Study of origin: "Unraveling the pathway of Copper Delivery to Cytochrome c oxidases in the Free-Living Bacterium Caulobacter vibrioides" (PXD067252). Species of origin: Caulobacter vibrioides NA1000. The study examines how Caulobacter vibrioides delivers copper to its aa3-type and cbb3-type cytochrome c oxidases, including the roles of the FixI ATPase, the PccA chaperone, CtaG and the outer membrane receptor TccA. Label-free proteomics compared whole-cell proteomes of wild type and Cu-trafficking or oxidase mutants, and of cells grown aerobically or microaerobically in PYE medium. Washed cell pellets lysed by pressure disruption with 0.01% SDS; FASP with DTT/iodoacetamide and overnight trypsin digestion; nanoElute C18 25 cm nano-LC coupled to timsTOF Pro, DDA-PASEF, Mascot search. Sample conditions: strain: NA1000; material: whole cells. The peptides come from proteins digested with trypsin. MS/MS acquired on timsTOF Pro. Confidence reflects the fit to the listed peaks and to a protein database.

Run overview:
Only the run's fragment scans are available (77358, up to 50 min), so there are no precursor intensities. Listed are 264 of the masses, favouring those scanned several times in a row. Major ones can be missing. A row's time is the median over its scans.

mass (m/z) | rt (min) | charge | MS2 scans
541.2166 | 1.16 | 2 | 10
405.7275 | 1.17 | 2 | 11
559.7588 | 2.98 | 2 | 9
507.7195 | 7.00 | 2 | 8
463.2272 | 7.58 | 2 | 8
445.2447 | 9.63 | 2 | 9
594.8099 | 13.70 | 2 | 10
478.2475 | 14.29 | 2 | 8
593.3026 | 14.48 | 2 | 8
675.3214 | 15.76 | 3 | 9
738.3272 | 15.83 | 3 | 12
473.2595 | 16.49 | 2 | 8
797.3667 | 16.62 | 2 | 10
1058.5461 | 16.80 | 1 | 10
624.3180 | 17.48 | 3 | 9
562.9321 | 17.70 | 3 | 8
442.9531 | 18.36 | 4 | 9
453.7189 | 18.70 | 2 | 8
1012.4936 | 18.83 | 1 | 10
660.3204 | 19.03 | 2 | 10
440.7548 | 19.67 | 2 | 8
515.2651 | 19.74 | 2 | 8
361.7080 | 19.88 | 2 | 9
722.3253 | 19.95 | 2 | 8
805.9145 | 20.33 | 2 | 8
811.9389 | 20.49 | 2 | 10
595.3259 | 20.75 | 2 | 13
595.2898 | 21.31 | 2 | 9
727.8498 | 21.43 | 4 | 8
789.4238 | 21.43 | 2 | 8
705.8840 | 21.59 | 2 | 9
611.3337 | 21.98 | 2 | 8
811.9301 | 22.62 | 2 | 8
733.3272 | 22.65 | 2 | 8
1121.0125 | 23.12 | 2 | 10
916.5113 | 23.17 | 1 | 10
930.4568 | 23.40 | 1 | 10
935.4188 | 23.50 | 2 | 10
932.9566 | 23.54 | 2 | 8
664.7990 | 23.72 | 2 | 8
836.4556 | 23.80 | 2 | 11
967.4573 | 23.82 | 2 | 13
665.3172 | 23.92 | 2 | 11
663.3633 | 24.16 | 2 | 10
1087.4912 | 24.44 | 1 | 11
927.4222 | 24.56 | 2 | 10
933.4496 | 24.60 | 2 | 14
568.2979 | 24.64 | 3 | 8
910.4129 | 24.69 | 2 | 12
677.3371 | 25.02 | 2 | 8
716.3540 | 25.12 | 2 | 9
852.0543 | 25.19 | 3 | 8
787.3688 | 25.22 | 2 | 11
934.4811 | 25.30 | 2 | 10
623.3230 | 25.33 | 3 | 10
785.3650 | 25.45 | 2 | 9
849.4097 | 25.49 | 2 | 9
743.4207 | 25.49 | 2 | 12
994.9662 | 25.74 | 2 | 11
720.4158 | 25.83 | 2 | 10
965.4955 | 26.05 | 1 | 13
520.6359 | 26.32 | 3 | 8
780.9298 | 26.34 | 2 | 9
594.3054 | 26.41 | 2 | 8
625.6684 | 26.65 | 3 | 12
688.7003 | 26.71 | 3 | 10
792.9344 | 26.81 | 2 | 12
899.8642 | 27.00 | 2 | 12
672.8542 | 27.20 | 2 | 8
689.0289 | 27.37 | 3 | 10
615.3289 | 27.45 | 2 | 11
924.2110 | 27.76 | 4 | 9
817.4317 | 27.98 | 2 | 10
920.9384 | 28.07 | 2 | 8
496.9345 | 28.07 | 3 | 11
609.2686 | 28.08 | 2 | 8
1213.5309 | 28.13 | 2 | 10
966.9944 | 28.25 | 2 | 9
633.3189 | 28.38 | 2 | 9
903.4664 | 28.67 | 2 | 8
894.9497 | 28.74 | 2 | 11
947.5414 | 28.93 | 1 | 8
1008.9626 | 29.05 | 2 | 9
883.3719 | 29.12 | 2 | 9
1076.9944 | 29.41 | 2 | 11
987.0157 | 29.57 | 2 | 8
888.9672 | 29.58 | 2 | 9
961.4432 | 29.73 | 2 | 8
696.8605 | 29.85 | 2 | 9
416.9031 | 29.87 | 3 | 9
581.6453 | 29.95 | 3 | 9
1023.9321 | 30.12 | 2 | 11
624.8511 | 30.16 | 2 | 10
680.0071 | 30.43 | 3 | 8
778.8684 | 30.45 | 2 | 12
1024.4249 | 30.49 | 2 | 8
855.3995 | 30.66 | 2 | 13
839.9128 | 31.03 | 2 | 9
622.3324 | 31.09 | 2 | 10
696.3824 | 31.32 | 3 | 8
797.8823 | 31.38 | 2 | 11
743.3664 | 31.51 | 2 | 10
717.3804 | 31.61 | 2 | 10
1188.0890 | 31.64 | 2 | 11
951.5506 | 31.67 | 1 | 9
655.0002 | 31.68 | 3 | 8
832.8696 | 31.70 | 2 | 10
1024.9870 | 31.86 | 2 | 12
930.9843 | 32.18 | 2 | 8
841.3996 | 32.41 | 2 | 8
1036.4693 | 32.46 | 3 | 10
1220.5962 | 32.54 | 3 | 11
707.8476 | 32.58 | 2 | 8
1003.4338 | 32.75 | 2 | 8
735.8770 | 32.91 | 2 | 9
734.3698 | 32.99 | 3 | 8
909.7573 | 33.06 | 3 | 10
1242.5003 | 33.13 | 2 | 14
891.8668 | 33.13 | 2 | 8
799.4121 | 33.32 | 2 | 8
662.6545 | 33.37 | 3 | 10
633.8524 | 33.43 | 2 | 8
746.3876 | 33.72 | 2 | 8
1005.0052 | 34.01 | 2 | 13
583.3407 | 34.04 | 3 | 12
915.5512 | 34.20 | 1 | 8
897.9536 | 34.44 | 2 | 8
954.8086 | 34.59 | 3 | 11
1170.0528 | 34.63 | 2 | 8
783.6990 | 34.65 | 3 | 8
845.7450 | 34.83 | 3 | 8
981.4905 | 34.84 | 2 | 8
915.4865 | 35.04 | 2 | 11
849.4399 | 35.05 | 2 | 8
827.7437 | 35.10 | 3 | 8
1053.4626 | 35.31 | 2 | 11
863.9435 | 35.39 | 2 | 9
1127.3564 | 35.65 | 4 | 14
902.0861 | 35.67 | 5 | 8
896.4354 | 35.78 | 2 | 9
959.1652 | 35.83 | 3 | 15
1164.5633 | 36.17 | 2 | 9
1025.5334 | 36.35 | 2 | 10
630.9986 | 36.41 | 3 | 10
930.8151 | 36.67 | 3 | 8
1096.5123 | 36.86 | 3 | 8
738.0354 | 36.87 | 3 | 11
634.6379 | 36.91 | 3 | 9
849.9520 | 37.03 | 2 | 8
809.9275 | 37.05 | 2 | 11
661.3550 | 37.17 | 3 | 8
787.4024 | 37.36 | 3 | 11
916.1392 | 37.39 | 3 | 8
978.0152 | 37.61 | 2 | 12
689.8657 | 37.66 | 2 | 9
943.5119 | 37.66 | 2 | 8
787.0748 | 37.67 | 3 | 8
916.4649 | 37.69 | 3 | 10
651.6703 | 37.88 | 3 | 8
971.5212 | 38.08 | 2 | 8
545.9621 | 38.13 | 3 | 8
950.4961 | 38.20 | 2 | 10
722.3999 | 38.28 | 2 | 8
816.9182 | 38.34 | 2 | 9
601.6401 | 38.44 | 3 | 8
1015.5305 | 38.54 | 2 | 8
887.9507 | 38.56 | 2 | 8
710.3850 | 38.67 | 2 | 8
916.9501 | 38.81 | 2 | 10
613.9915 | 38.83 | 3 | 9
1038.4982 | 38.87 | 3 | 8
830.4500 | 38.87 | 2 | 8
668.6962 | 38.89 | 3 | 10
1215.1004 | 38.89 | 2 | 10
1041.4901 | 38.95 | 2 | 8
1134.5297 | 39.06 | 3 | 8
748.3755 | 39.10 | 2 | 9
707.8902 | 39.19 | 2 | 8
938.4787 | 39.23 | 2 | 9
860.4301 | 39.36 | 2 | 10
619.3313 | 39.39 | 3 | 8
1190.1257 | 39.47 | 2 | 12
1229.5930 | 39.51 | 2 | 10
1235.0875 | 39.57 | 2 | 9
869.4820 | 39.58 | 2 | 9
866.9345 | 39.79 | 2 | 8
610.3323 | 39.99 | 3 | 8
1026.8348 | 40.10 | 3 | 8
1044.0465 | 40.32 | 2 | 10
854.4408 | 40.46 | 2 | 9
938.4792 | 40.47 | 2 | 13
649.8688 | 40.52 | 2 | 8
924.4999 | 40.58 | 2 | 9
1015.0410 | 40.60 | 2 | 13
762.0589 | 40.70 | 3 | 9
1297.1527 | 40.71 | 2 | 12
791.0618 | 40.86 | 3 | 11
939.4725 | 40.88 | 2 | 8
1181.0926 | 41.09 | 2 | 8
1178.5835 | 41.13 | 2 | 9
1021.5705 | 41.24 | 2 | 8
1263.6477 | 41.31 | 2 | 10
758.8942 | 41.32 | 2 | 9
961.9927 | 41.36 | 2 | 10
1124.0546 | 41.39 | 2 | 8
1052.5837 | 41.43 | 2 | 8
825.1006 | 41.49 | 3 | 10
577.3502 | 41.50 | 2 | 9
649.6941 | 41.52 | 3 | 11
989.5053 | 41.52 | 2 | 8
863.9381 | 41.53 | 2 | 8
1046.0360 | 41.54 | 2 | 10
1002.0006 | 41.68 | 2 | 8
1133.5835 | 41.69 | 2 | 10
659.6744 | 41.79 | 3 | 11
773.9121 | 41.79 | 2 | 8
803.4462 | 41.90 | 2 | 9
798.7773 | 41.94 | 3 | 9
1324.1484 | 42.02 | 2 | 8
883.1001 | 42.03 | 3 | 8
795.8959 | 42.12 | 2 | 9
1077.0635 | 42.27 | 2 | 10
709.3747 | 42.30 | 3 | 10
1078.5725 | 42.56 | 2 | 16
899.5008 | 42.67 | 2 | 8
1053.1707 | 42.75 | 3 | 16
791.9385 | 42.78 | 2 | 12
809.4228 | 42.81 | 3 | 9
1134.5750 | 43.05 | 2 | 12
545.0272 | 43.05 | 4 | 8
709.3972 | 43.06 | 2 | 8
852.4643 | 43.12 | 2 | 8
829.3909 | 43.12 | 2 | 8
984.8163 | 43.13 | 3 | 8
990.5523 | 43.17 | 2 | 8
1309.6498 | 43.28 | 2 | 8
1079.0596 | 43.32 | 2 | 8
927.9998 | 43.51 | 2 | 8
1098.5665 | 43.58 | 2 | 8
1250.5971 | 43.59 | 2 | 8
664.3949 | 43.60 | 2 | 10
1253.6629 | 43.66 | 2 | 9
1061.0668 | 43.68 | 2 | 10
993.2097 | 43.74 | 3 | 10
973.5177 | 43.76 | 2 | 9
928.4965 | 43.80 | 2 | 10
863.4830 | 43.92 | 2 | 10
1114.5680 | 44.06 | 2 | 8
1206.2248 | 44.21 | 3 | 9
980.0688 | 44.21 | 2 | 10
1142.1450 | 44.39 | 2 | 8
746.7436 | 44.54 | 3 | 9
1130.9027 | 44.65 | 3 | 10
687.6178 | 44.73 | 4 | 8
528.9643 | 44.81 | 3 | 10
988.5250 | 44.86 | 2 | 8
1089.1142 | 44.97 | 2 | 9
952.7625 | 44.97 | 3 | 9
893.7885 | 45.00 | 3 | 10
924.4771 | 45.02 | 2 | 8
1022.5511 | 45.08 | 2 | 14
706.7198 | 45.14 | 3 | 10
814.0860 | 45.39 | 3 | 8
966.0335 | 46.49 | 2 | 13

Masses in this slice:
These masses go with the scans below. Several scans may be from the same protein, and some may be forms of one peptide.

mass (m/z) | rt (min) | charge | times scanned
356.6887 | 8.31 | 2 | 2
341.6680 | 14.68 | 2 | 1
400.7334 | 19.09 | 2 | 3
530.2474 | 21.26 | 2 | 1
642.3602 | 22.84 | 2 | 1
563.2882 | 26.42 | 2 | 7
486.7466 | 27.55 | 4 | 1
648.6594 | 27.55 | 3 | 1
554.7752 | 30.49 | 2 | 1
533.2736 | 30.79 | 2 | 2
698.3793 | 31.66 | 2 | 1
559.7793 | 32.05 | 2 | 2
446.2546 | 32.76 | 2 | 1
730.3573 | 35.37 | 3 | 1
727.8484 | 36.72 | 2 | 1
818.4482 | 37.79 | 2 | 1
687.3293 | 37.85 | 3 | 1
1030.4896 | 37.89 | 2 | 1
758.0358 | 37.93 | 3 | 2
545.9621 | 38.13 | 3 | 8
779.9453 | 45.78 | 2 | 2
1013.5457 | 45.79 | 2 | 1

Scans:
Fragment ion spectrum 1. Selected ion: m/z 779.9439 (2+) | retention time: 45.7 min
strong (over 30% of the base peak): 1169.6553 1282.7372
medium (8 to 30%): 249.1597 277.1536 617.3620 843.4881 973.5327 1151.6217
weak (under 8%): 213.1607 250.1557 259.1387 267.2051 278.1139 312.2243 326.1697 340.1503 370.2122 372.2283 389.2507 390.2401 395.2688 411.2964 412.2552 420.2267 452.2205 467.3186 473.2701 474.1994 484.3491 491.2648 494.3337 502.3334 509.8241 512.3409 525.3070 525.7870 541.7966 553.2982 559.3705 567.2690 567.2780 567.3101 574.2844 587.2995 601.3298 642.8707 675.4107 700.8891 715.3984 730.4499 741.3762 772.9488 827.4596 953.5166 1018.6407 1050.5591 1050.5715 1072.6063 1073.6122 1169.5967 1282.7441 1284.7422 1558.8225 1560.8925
Labelled peaks:
389.2507,y3 +LTR
502.3334,y4 +L
617.3620,y5 +D
730.4499,y6 +I
973.5327,y8 +EN
1072.6063,y9 +V
1169.6553,y10 +P
1282.7372,y11 +L
277.1536,b2 +LY
390.2401,b3 +L
715.3984,b6 +PVE
259.1387,y2-NH3
827.4596,y7-NH3
1151.6217,y10-H2O
372.2283,b3-H2O
249.1597,a2
326.1697,int. PVE
553.2982,int. PVENI
1073.6122,y9 isotope
Possible peptides:
1. LYLPVENIDLLTR - secure
Protein: Transcription-repair-coupling factor (mfd, A0A0H3C9F5)

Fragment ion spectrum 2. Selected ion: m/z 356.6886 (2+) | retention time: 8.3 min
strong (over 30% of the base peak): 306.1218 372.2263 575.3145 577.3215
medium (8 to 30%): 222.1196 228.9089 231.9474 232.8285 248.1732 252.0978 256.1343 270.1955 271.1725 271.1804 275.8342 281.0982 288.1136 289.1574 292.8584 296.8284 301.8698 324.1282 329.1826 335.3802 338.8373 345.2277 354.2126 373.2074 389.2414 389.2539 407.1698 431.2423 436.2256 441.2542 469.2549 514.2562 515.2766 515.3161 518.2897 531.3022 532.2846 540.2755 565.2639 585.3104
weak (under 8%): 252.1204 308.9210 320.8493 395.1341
Labelled peaks: no assignments
Possible peptides: unknown

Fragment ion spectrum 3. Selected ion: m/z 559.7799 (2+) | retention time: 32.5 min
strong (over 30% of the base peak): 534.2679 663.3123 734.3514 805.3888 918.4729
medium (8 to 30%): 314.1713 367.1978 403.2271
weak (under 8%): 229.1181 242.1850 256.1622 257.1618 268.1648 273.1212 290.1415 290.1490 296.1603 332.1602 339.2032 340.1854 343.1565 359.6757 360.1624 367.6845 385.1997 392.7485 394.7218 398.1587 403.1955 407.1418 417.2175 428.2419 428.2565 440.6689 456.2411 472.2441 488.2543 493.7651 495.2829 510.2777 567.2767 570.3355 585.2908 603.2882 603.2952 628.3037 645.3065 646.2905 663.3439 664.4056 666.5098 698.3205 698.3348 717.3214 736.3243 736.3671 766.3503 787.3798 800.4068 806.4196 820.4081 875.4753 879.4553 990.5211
Labelled peaks:
290.1490,y2 +DR
403.2271,y3 +I
534.2679,y4 +M
663.3123,y5 +E
332.1602,y5^2+
734.3514,y6 +A
367.6845,y6^2+
805.3888,y7 +A
403.1955,y7^2+
918.4729,y8 +L
314.1713,b3 +EAL
456.2411,b5 +AA
585.2908,b6 +E
273.1212,y2-NH3
645.3065,y5-H2O
646.2905,y5-NH3
717.3214,y6-NH3
787.3798,y7-H2O
296.1603,b3-H2O
367.1978,b4-H2O
567.2767,b6-H2O
698.3205,b7-H2O
229.1181,int. ID
Possible peptides:
1. EALAAEMIDR - secure
Protein: Transcription-repair-coupling factor (mfd, A0A0H3C9F5)

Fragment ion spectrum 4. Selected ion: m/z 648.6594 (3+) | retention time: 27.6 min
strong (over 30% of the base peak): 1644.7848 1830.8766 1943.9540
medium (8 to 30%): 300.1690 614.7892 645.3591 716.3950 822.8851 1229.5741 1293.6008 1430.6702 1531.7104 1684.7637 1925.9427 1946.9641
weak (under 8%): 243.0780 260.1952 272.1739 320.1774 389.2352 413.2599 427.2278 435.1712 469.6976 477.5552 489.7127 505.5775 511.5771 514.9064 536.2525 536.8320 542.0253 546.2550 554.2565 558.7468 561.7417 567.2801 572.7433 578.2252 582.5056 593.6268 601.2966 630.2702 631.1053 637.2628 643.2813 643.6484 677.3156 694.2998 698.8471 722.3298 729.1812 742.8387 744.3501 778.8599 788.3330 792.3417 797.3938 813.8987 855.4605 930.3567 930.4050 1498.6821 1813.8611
Labelled peaks:
260.1952,y2 +LK
389.2352,y3 +E
645.3591,y7
716.3950,y8 +A
427.2278,y9^2+ +H
1293.6008,y13
1430.6702,y14 +H
1531.7104,y15 +T
1644.7848,y16 +I
822.8851,y16^2+
1830.8766,y17 +W
300.1690,b2 +IW
413.2599,b3 +I
546.2550,b9^2+
614.7892,b10^2+ +H
742.8387,b14^2+
1684.7637,b16 +AE
813.8987,y16-H2O^2+
1813.8611,y17-NH3
272.1739,a2
1943.9540,precursor
Possible peptides:
1. IWITHGHMDHAGGAAELK - secure
Protein: Zn-dependent hydrolase, glyoxalase II family (CCNA_01241, A0A0H3C7G9)

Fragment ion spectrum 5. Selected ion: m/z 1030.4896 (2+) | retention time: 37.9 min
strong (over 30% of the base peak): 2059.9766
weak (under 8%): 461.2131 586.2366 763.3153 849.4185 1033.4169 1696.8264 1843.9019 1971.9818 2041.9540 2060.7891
Labelled peaks:
1696.8264,y15
1843.9019,y16 +F
763.3153,b7
2059.9766,precursor
Possible peptides:
1. TDFPMGNHQDLIDSITQK - uncertain
Protein: Zn-dependent hydrolase, glyoxalase II family (CCNA_01241, A0A0H3C7G9), if the peptide is right

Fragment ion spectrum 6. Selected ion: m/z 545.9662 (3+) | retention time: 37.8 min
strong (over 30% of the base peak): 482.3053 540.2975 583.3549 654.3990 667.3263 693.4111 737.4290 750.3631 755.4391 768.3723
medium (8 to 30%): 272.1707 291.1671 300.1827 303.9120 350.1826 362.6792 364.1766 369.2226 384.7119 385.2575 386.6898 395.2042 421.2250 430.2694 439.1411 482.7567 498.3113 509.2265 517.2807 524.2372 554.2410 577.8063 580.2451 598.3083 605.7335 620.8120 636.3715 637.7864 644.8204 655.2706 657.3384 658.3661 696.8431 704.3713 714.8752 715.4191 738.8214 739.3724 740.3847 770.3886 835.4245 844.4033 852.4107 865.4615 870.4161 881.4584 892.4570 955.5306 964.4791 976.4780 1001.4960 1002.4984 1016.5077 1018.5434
Labelled peaks:
272.1707,y2 +PR
385.2575,y3 +I
482.3053,y4 +P
583.3549,y5 +T
654.3990,y6 +A
755.4391,y7 +T
554.2410,b5
667.3263,b6 +L
768.3723,b7 +T
881.4584,b8 +L
577.8063,b11^2+ +TAT
636.3715,y6-H2O
737.4290,y7-H2O
369.2226,y7-H2O^2+
750.3631,b7-H2O
964.4791,b9-H2O
482.7567,b9-H2O^2+
540.2975,precursor-NH3^3+
Possible peptides:
1. ADVHMLTLTATPIPR - secure
Protein: Transcription-repair-coupling factor (mfd, A0A0H3C9F5)

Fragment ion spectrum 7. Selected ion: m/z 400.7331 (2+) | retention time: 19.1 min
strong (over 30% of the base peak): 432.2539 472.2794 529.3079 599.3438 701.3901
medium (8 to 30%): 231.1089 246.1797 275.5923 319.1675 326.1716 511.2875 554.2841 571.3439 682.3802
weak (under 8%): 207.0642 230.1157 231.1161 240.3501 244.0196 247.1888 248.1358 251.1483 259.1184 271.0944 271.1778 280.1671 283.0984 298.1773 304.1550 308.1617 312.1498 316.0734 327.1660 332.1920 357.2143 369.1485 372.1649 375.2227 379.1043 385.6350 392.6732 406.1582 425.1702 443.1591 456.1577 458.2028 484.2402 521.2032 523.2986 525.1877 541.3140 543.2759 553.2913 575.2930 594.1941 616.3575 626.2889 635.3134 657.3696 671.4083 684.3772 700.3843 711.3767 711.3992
Labelled peaks:
246.1797,y2 +VK
375.2227,y3 +E
472.2794,y4 +P
571.3439,y5 +V
230.1157,b2 +TQ
357.2143,y3-H2O
682.3802,y6-NH3
312.1498,b3-NH3
Possible peptides:
1. TQVPEVK - uncertain
Protein: Transcription-repair-coupling factor (mfd, A0A0H3C9F5), if the peptide is right

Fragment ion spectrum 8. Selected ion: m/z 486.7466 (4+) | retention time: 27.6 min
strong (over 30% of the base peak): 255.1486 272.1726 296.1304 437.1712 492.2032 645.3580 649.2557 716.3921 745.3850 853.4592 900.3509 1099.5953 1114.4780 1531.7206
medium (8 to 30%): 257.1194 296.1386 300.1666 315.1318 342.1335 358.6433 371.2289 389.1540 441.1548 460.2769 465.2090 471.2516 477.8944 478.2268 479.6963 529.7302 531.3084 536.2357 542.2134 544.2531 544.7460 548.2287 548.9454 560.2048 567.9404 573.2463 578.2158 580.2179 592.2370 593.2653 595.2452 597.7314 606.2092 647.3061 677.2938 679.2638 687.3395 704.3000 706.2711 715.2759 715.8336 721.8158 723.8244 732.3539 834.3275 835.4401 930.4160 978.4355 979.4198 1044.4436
The same neutral mass as scan 4, at another charge and at about the same time. Recurring here: scan 4's b2, y7, y8 and y15.
Labelled peaks:
460.2769,y4
531.3084,y5 +A
645.3580,y7 +GG
716.3921,y8 +A
853.4592,y9 +H
647.3061,y13^2+
715.8336,y14^2+ +H
1531.7206,y15 +T
548.9454,y16^3+ +I
300.1666,b2 +IW
371.2289,y3-H2O
835.4401,y9-H2O
272.1726,a2
441.1548,int. GHMD
Possible peptides:
1. IWITHGHMDHAGGAAELK - secure
Protein: Zn-dependent hydrolase, glyoxalase II family (CCNA_01241, A0A0H3C7G9)

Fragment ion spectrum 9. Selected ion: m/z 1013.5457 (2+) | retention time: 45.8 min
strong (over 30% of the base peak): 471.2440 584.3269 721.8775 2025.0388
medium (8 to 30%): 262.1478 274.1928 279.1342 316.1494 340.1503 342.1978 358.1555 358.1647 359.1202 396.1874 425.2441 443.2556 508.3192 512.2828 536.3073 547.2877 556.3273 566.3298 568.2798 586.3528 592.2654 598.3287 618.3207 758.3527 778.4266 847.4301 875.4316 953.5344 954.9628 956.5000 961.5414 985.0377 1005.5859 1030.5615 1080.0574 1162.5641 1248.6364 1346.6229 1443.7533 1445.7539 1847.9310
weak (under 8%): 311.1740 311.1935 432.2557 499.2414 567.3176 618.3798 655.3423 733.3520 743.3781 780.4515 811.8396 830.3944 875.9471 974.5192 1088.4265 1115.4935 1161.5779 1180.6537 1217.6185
Labelled peaks:
262.1478,y2 +SR
432.2557,y4 +GI
547.2877,y5 +D
618.3207,y6 +A
733.3520,y7 +D
1030.5615,y10 +ALL
721.8775,y14^2+
778.4266,y15^2+ +L
358.1647,b3 +EID
471.2440,b4 +L
584.3269,b5 +L
780.4515,b7 +PV
1180.6537,b11
340.1503,b3-H2O
316.1494,int. VSE
359.1202,int. DADG
Possible peptides:
1. EIDLLPVSEALLDADGISR - secure
Protein: Transcription-repair-coupling factor (mfd, A0A0H3C9F5)

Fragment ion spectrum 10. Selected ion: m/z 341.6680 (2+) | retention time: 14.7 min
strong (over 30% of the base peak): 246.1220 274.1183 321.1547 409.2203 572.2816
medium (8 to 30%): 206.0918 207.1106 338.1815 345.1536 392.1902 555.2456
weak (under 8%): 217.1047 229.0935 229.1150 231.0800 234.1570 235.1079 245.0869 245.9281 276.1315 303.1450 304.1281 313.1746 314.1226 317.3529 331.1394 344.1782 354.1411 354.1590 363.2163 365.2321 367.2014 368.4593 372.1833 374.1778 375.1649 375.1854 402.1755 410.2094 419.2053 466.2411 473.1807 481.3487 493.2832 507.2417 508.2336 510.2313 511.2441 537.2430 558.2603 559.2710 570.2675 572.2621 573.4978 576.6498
Labelled peaks: no assignments
Possible peptides: no peptide assigned

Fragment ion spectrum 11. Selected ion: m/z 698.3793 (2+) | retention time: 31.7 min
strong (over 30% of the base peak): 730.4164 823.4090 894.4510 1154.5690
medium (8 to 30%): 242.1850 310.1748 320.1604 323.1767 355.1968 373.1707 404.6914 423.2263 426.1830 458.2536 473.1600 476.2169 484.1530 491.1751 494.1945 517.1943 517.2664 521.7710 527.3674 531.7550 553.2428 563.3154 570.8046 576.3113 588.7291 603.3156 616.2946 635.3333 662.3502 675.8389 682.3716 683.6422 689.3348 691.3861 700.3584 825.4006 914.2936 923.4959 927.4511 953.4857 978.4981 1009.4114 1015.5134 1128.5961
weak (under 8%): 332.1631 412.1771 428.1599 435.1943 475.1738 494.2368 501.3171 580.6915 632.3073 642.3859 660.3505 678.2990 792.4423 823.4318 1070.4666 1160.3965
Labelled peaks:
603.3156,y5
823.4090,y7 +GY
894.4510,y8 +A
1154.5690,y10 +PY
242.1850,b2 +KI
332.1631,int. PYA
Possible peptides:
1. KIPYAGYWQAAK - probable
Protein: Transcription-repair-coupling factor (mfd, A0A0H3C9F5)

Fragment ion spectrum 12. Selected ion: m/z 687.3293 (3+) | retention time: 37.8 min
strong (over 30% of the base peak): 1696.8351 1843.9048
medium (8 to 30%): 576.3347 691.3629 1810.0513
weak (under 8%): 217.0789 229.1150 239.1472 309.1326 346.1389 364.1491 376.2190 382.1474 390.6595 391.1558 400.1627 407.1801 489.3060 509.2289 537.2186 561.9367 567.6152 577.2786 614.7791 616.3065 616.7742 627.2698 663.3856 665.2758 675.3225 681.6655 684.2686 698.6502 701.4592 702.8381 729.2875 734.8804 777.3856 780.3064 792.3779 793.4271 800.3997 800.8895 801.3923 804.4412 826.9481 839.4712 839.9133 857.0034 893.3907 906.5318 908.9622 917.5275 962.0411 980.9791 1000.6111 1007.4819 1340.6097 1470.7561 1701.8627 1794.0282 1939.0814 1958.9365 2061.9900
Labelled peaks:
376.2190,y3 +TQK
489.3060,y4 +I
576.3347,y5 +S
691.3629,y6 +D
804.4412,y7 +I
917.5275,y8 +L
734.8804,y13^2+
800.3997,y14^2+ +M
1696.8351,y15 +P
1843.9048,y16 +F
1958.9365,y17 +D
217.0789,b2 +TD
364.1491,b3 +F
839.9133,y15-H2O^2+
346.1389,b3-H2O
681.6655,precursor-NH3^3+
309.1326,int. GNH
400.1627,int. PMGN
Possible peptides:
1. TDFPMGNHQDLIDSITQK - secure
Protein: Zn-dependent hydrolase, glyoxalase II family (CCNA_01241, A0A0H3C7G9)

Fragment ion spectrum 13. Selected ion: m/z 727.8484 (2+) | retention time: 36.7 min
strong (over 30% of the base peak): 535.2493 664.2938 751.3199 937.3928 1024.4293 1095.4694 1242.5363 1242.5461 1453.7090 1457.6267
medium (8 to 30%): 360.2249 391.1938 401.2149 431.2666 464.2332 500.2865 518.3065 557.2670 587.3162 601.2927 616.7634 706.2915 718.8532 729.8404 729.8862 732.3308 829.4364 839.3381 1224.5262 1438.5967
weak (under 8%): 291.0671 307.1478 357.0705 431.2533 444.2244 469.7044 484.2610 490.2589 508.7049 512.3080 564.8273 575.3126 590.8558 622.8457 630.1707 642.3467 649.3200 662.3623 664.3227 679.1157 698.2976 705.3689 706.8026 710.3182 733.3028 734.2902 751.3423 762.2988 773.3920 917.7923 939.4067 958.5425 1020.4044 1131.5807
Labelled peaks:
391.1938,y3 +SER
535.2493,y5 +GS
664.2938,y6 +E
751.3199,y7 +S
937.3928,y8 +W
1024.4293,y9 +S
1095.4694,y10 +A
1242.5363,y11 +F
360.2249,b3 +VLF
431.2666,b4 +A
518.3065,b5 +S
733.3028,y7-H2O
734.2902,y7-NH3
1224.5262,y11-H2O
500.2865,b5-H2O
773.3920,b7-H2O
718.8532,precursor-H2O^2+
Possible peptides:
1. VLFASWSEGSSER - secure
Protein: Transcription-repair-coupling factor (mfd, A0A0H3C9F5)

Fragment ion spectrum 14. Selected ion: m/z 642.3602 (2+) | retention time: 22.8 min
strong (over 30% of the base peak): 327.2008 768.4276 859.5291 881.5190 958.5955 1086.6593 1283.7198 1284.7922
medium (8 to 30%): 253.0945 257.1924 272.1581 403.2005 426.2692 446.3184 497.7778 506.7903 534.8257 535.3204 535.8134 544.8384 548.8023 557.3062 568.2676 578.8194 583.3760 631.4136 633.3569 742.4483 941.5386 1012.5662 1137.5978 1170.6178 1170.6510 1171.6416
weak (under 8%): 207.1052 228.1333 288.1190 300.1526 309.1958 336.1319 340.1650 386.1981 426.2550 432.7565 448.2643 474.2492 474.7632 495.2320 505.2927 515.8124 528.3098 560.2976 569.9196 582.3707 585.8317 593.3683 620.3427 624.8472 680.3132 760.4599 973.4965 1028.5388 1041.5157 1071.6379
Labelled peaks:
582.3707,y5
768.4276,y7 +AD
881.5190,y8 +L
1012.5662,y9 +M
506.7903,y9^2+
557.3062,y10^2+ +T
1170.6178,y11 +G
272.1581,b3 +LGT
403.2005,b4 +M
1137.5978,b11
432.7565,y8-NH3^2+
497.7778,y9-H2O^2+
548.8023,y10-NH3^2+
560.2976,b11-H2O^2+
633.3569,precursor-H2O^2+
300.1526,int. LAD
Possible peptides:
1. LGTMLADHGLKK - secure
Protein: Transcription-repair-coupling factor (mfd, A0A0H3C9F5)
Apparently also in the isolation window: VVQVVEDLKKK, charge 2, m/z 642.90; its peaks: b3 327.2008, b4 426.2692, y5 631.4136, y8 958.5955

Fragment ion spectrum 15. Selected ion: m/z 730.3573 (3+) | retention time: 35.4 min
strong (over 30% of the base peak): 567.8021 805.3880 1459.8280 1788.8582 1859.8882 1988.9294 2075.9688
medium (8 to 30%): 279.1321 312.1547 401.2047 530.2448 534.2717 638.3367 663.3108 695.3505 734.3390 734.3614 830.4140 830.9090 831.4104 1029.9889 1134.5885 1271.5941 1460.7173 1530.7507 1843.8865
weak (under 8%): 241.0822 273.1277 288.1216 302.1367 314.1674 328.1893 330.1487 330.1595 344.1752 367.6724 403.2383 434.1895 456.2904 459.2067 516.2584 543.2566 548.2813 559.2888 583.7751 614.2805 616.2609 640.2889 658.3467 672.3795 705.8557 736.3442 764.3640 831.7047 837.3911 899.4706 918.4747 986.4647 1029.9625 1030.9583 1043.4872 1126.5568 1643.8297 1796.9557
Compared with scan 3, the neutral mass is about 1070.50 Da heavier. Recurring here: that scan's y4, y5, y6, y7 and y8.
Labelled peaks:
534.2717,y4
663.3108,y5 +E
734.3390,y6 +A
367.6724,y6^2+
805.3880,y7 +A
918.4747,y8 +L
695.3505,y12^2+
1460.7173,y13 +A
830.4140,y15^2+ +QA
1788.8582,y16 +E
1859.8882,y17 +A
1988.9294,y18 +E
2075.9688,y19 +S
330.1595,b3 +LSE
401.2047,b4 +A
530.2448,b5 +E
1271.5941,b12
516.2584,y4-H2O
986.4647,y18-NH3^2+
1029.9625,y19-NH3^2+
312.1547,b3-H2O
640.2889,b6-H2O
288.1216,int. SEA
830.9090,y15^2+ isotope
831.4104,y15^2+ 2nd isotope
Possible peptides:
1. LSEAEQAADREALAAEMIDR - secure
Protein: Transcription-repair-coupling factor (mfd, A0A0H3C9F5)

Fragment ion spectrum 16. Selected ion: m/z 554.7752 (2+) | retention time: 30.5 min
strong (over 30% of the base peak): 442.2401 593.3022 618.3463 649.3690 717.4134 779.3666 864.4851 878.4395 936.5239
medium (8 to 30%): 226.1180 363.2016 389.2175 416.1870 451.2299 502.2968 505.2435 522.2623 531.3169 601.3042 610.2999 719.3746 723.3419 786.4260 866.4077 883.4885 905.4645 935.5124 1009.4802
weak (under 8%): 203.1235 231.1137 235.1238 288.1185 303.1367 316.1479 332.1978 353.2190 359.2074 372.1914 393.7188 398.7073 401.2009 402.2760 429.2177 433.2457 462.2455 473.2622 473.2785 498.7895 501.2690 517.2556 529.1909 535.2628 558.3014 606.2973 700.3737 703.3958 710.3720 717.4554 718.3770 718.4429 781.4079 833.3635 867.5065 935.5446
Labelled peaks:
451.2299,y3 +FER
522.2623,y4 +A
593.3022,y5 +A
779.3666,y7 +GE
878.4395,y8 +V
1009.4802,y9 +M
505.2435,y9^2+
231.1137,b2 +VM
203.1235,a2
Possible peptides:
1. VMVGEAAFER - secure
Protein: Capsular polysaccharide biosynthesis protein (CCNA_01924, A0A0H3C935)
Apparently also in the isolation window: ATAFVSEAIAK, charge 2, m/z 554.31; its peaks: y5 531.3169, y6 618.3463, y7 717.4134, y8 864.4851, y9 935.5124

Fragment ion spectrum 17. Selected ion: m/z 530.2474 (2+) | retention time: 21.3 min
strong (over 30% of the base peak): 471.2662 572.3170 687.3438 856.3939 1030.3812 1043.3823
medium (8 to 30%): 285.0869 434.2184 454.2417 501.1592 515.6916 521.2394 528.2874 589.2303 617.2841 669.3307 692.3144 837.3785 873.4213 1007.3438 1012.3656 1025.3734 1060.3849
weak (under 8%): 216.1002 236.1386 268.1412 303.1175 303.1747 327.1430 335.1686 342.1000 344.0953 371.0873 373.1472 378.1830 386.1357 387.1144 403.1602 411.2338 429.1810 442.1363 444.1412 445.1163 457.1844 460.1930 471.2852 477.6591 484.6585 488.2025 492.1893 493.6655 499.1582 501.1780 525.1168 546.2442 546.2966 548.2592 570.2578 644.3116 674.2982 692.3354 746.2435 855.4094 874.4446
Labelled peaks:
303.1747,y2 +QR
471.2662,y4 +PA
236.1386,y4^2+
572.3170,y5 +T
687.3438,y6 +D
873.4213,y7 +W
373.1472,b3 +GEW
589.2303,b5 +DT
454.2417,y4-NH3
669.3307,y6-H2O
335.1686,y6-H2O^2+
855.4094,y7-H2O
856.3939,y7-NH3
521.2394,precursor-H2O^2+
403.1602,int. WDT
Possible peptides:
1. GEWDTPAQR - secure
Protein: Transcription-repair-coupling factor (mfd, A0A0H3C9F5)

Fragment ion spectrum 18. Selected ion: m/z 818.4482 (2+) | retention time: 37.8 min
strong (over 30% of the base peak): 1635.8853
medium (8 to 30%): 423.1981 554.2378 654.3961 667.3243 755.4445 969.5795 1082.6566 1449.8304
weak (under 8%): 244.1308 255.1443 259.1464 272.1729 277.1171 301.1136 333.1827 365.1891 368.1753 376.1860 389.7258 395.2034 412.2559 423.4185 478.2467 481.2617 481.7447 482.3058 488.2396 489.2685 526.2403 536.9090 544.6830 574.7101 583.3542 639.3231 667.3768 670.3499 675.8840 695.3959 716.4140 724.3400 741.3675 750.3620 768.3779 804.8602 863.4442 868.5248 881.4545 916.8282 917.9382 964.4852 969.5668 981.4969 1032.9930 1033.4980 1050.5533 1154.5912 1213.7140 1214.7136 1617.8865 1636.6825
Same neutral mass as scan 6, at another charge and at about the same time. Shared peaks include scan 6's b6, b7, b8, y2, y4, y5, y6 and y7.
Labelled peaks:
272.1729,y2 +PR
482.3058,y4 +PI
583.3542,y5 +T
654.3961,y6 +A
755.4445,y7 +T
868.5248,y8 +L
969.5668,y9 +T
1082.6566,y10 +L
1213.7140,y11 +M
675.8840,y12^2+ +H
1449.8304,y13 +V
423.1981,b4
554.2378,b5 +M
667.3243,b6 +L
768.3779,b7 +T
881.4545,b8 +L
1154.5912,b11 +TAT
255.1443,y2-NH3
667.3768,y12-NH3^2+
716.4140,y13-H2O^2+
750.3620,b7-H2O
863.4442,b8-H2O
964.4852,b9-H2O
395.2034,a4
1635.8853,precursor
368.1753,int. VHM
481.2617,int. VHML
1214.7136,y11 isotope
Possible peptides:
1. ADVHMLTLTATPIPR - secure
Protein: Transcription-repair-coupling factor (mfd, A0A0H3C9F5)

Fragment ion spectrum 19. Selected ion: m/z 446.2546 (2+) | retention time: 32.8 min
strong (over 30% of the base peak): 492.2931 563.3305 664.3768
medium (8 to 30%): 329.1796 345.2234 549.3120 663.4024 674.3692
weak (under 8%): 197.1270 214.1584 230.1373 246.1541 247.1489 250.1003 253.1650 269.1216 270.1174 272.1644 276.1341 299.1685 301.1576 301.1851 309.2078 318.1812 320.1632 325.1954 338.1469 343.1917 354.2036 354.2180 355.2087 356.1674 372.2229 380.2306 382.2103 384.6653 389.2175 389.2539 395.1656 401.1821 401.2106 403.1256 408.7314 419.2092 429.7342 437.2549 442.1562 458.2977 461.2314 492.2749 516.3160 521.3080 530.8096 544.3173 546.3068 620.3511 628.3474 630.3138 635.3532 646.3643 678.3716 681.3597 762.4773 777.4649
Labelled peaks:
246.1541,y2 +AR
345.2234,y3 +V
492.2931,y4 +F
563.3305,y5 +A
664.3768,y6 +T
777.4649,y7 +L
329.1796,b4
646.3643,b7 +AFV
546.3068,y5-NH3
380.2306,y7-H2O^2+
382.2103,b5-H2O
628.3474,b7-H2O
301.1851,a4
437.2549,precursor-H2O^2+
318.1812,int. AFV
320.1632,int. TAF
389.2175,int. AFVA
Possible peptides:
1. GGLTAFVAR - secure
Protein: Transcription-repair-coupling factor (mfd, A0A0H3C9F5)

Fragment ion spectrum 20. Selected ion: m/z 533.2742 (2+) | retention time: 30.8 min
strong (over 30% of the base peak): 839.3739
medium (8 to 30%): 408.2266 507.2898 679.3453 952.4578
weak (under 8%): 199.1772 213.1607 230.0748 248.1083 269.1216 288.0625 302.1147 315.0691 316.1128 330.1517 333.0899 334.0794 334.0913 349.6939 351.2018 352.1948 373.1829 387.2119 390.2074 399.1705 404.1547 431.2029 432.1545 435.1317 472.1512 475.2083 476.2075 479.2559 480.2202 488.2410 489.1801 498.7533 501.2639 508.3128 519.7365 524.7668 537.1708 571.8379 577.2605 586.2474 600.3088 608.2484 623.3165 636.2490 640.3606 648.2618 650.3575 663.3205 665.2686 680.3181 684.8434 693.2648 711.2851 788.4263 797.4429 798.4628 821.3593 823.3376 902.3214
Labelled peaks:
351.2018,y3 +FGK
408.2266,y4 +G
507.2898,y5 +V
679.3453,y7 +GD
839.3739,y8 +C[Carbamidomethyl]
952.4578,y9 +I
387.2119,b3 +LIC[Carbamidomethyl]
821.3593,y8-H2O
199.1772,a2
524.7668,precursor-NH3^2+
333.0899,int. C[Carbamidomethyl]GD
432.1545,int. C[Carbamidomethyl]GDV
Possible peptides:
1. LIC[Carbamidomethyl]GDVGFGK - secure
Protein: Transcription-repair-coupling factor (mfd, A0A0H3C9F5)

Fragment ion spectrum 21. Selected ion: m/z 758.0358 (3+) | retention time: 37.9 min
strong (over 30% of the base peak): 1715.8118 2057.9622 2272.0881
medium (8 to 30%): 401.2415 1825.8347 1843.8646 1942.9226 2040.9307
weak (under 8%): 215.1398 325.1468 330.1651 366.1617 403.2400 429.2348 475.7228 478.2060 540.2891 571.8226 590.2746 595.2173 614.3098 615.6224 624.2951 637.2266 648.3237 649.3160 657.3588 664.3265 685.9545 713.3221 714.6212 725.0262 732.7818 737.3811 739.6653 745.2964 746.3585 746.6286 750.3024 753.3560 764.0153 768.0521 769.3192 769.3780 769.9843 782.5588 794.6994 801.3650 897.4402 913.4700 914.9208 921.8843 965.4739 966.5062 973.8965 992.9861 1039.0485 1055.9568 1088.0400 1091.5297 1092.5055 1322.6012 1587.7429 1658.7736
Labelled peaks:
624.2951,y6
737.3811,y7 +L
1587.7429,y14
1658.7736,y15 +A
1715.8118,y16 +G
1843.8646,y17 +Q
1942.9226,y18 +V
2057.9622,y19 +D
215.1398,b2 +TL
330.1651,b3 +D
429.2348,b4 +V
614.3098,b6 +QG
1825.8347,y17-H2O
2040.9307,y19-NH3
897.4402,b16-H2O^2+
401.2415,a4
2272.0881,precursor
Possible peptides:
1. TLDVQGAPHDC[Carbamidomethyl]LDLLYGGEAK - probable
Protein: Transcription-repair-coupling factor (mfd, A0A0H3C9F5)

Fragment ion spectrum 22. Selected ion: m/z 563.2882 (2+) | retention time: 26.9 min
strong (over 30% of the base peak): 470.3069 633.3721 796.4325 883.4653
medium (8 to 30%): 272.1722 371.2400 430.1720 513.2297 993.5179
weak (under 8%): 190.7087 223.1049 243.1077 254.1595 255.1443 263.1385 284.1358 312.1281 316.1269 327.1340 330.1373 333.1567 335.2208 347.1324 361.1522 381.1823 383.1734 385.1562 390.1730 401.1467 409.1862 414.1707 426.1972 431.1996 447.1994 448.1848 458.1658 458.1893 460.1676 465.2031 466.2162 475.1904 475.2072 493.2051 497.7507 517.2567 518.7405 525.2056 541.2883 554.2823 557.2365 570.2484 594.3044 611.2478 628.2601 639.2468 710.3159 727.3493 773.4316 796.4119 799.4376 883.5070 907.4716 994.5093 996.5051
Labelled peaks:
272.1722,y2 +PR
371.2400,y3 +V
470.3069,y4 +V
633.3721,y5 +Y
796.4325,y6 +Y
883.4653,y7 +S
243.1077,b3 +GGQ
330.1373,b4 +S
493.2051,b5 +Y
254.1595,y2-H2O
255.1443,y2-NH3
993.5179,y8-H2O
994.5093,y8-NH3
497.7507,y8-NH3^2+
312.1281,b4-H2O
475.1904,b5-H2O
639.2468,b6-NH3
554.2823,precursor-H2O^2+
263.1385,int. YV
327.1340,int. YY
513.2297,int. SYYV
Possible peptides:
1. GGQSYYVVPR - secure
Protein: Transcription-repair-coupling factor (mfd, A0A0H3C9F5)

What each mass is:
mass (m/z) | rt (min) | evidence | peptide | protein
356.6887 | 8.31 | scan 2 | unassigned | -
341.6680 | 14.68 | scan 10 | unassigned | -
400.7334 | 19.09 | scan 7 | TQVPEVK (uncertain) | mfd, if the peptide is right
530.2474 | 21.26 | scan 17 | GEWDTPAQR | mfd
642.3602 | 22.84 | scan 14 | LGTMLADHGLKK | mfd
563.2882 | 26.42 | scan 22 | GGQSYYVVPR | mfd
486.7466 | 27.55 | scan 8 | IWITHGHMDHAGGAAELK | Zn-dependent hydrolase, glyoxalase II family (A0A0H3C7G9)
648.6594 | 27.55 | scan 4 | IWITHGHMDHAGGAAELK | Zn-dependent hydrolase, glyoxalase II family (A0A0H3C7G9)
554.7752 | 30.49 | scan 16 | VMVGEAAFER | Capsular polysaccharide biosynthesis protein (A0A0H3C935)
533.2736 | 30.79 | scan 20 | LIC[Carbamidomethyl]GDVGFGK | mfd
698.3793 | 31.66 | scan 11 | KIPYAGYWQAAK | mfd
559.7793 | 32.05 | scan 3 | EALAAEMIDR | mfd
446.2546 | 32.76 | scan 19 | GGLTAFVAR | mfd
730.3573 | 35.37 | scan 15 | LSEAEQAADREALAAEMIDR | mfd
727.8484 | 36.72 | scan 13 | VLFASWSEGSSER | mfd
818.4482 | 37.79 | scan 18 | ADVHMLTLTATPIPR | mfd
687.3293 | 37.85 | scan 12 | TDFPMGNHQDLIDSITQK | Zn-dependent hydrolase, glyoxalase II family (A0A0H3C7G9)
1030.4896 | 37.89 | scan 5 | TDFPMGNHQDLIDSITQK (uncertain) | Zn-dependent hydrolase, glyoxalase II family (A0A0H3C7G9), if the peptide is right
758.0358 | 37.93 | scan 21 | TLDVQGAPHDC[Carbamidomethyl]LDLLYGGEAK | mfd
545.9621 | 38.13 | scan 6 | ADVHMLTLTATPIPR | mfd
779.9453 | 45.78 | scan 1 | LYLPVENIDLLTR | mfd
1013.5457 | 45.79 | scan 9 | EIDLLPVSEALLDADGISR | mfd

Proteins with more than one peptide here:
- Scans 1, 3, 6, 9, 11, 13, 14, 15, 17, 18, 19, 20, 21 and 22: 13 peptides of Transcription-repair-coupling factor (mfd, A0A0H3C9F5). These scans cover residues 37-45, 211-229, 393-428, 504-537, 631-640, 753-767, 815-824, 1037-1056 and 1130-1138 of its 1155 residues. Scan 7 may belong here too.
- Scans 4, 8 and 12: 2 peptides of Zn-dependent hydrolase, glyoxalase II family (CCNA_01241, A0A0H3C7G9). These scans cover residues 58-75 and 167-184 of its 238 residues. Scan 5 may belong here too.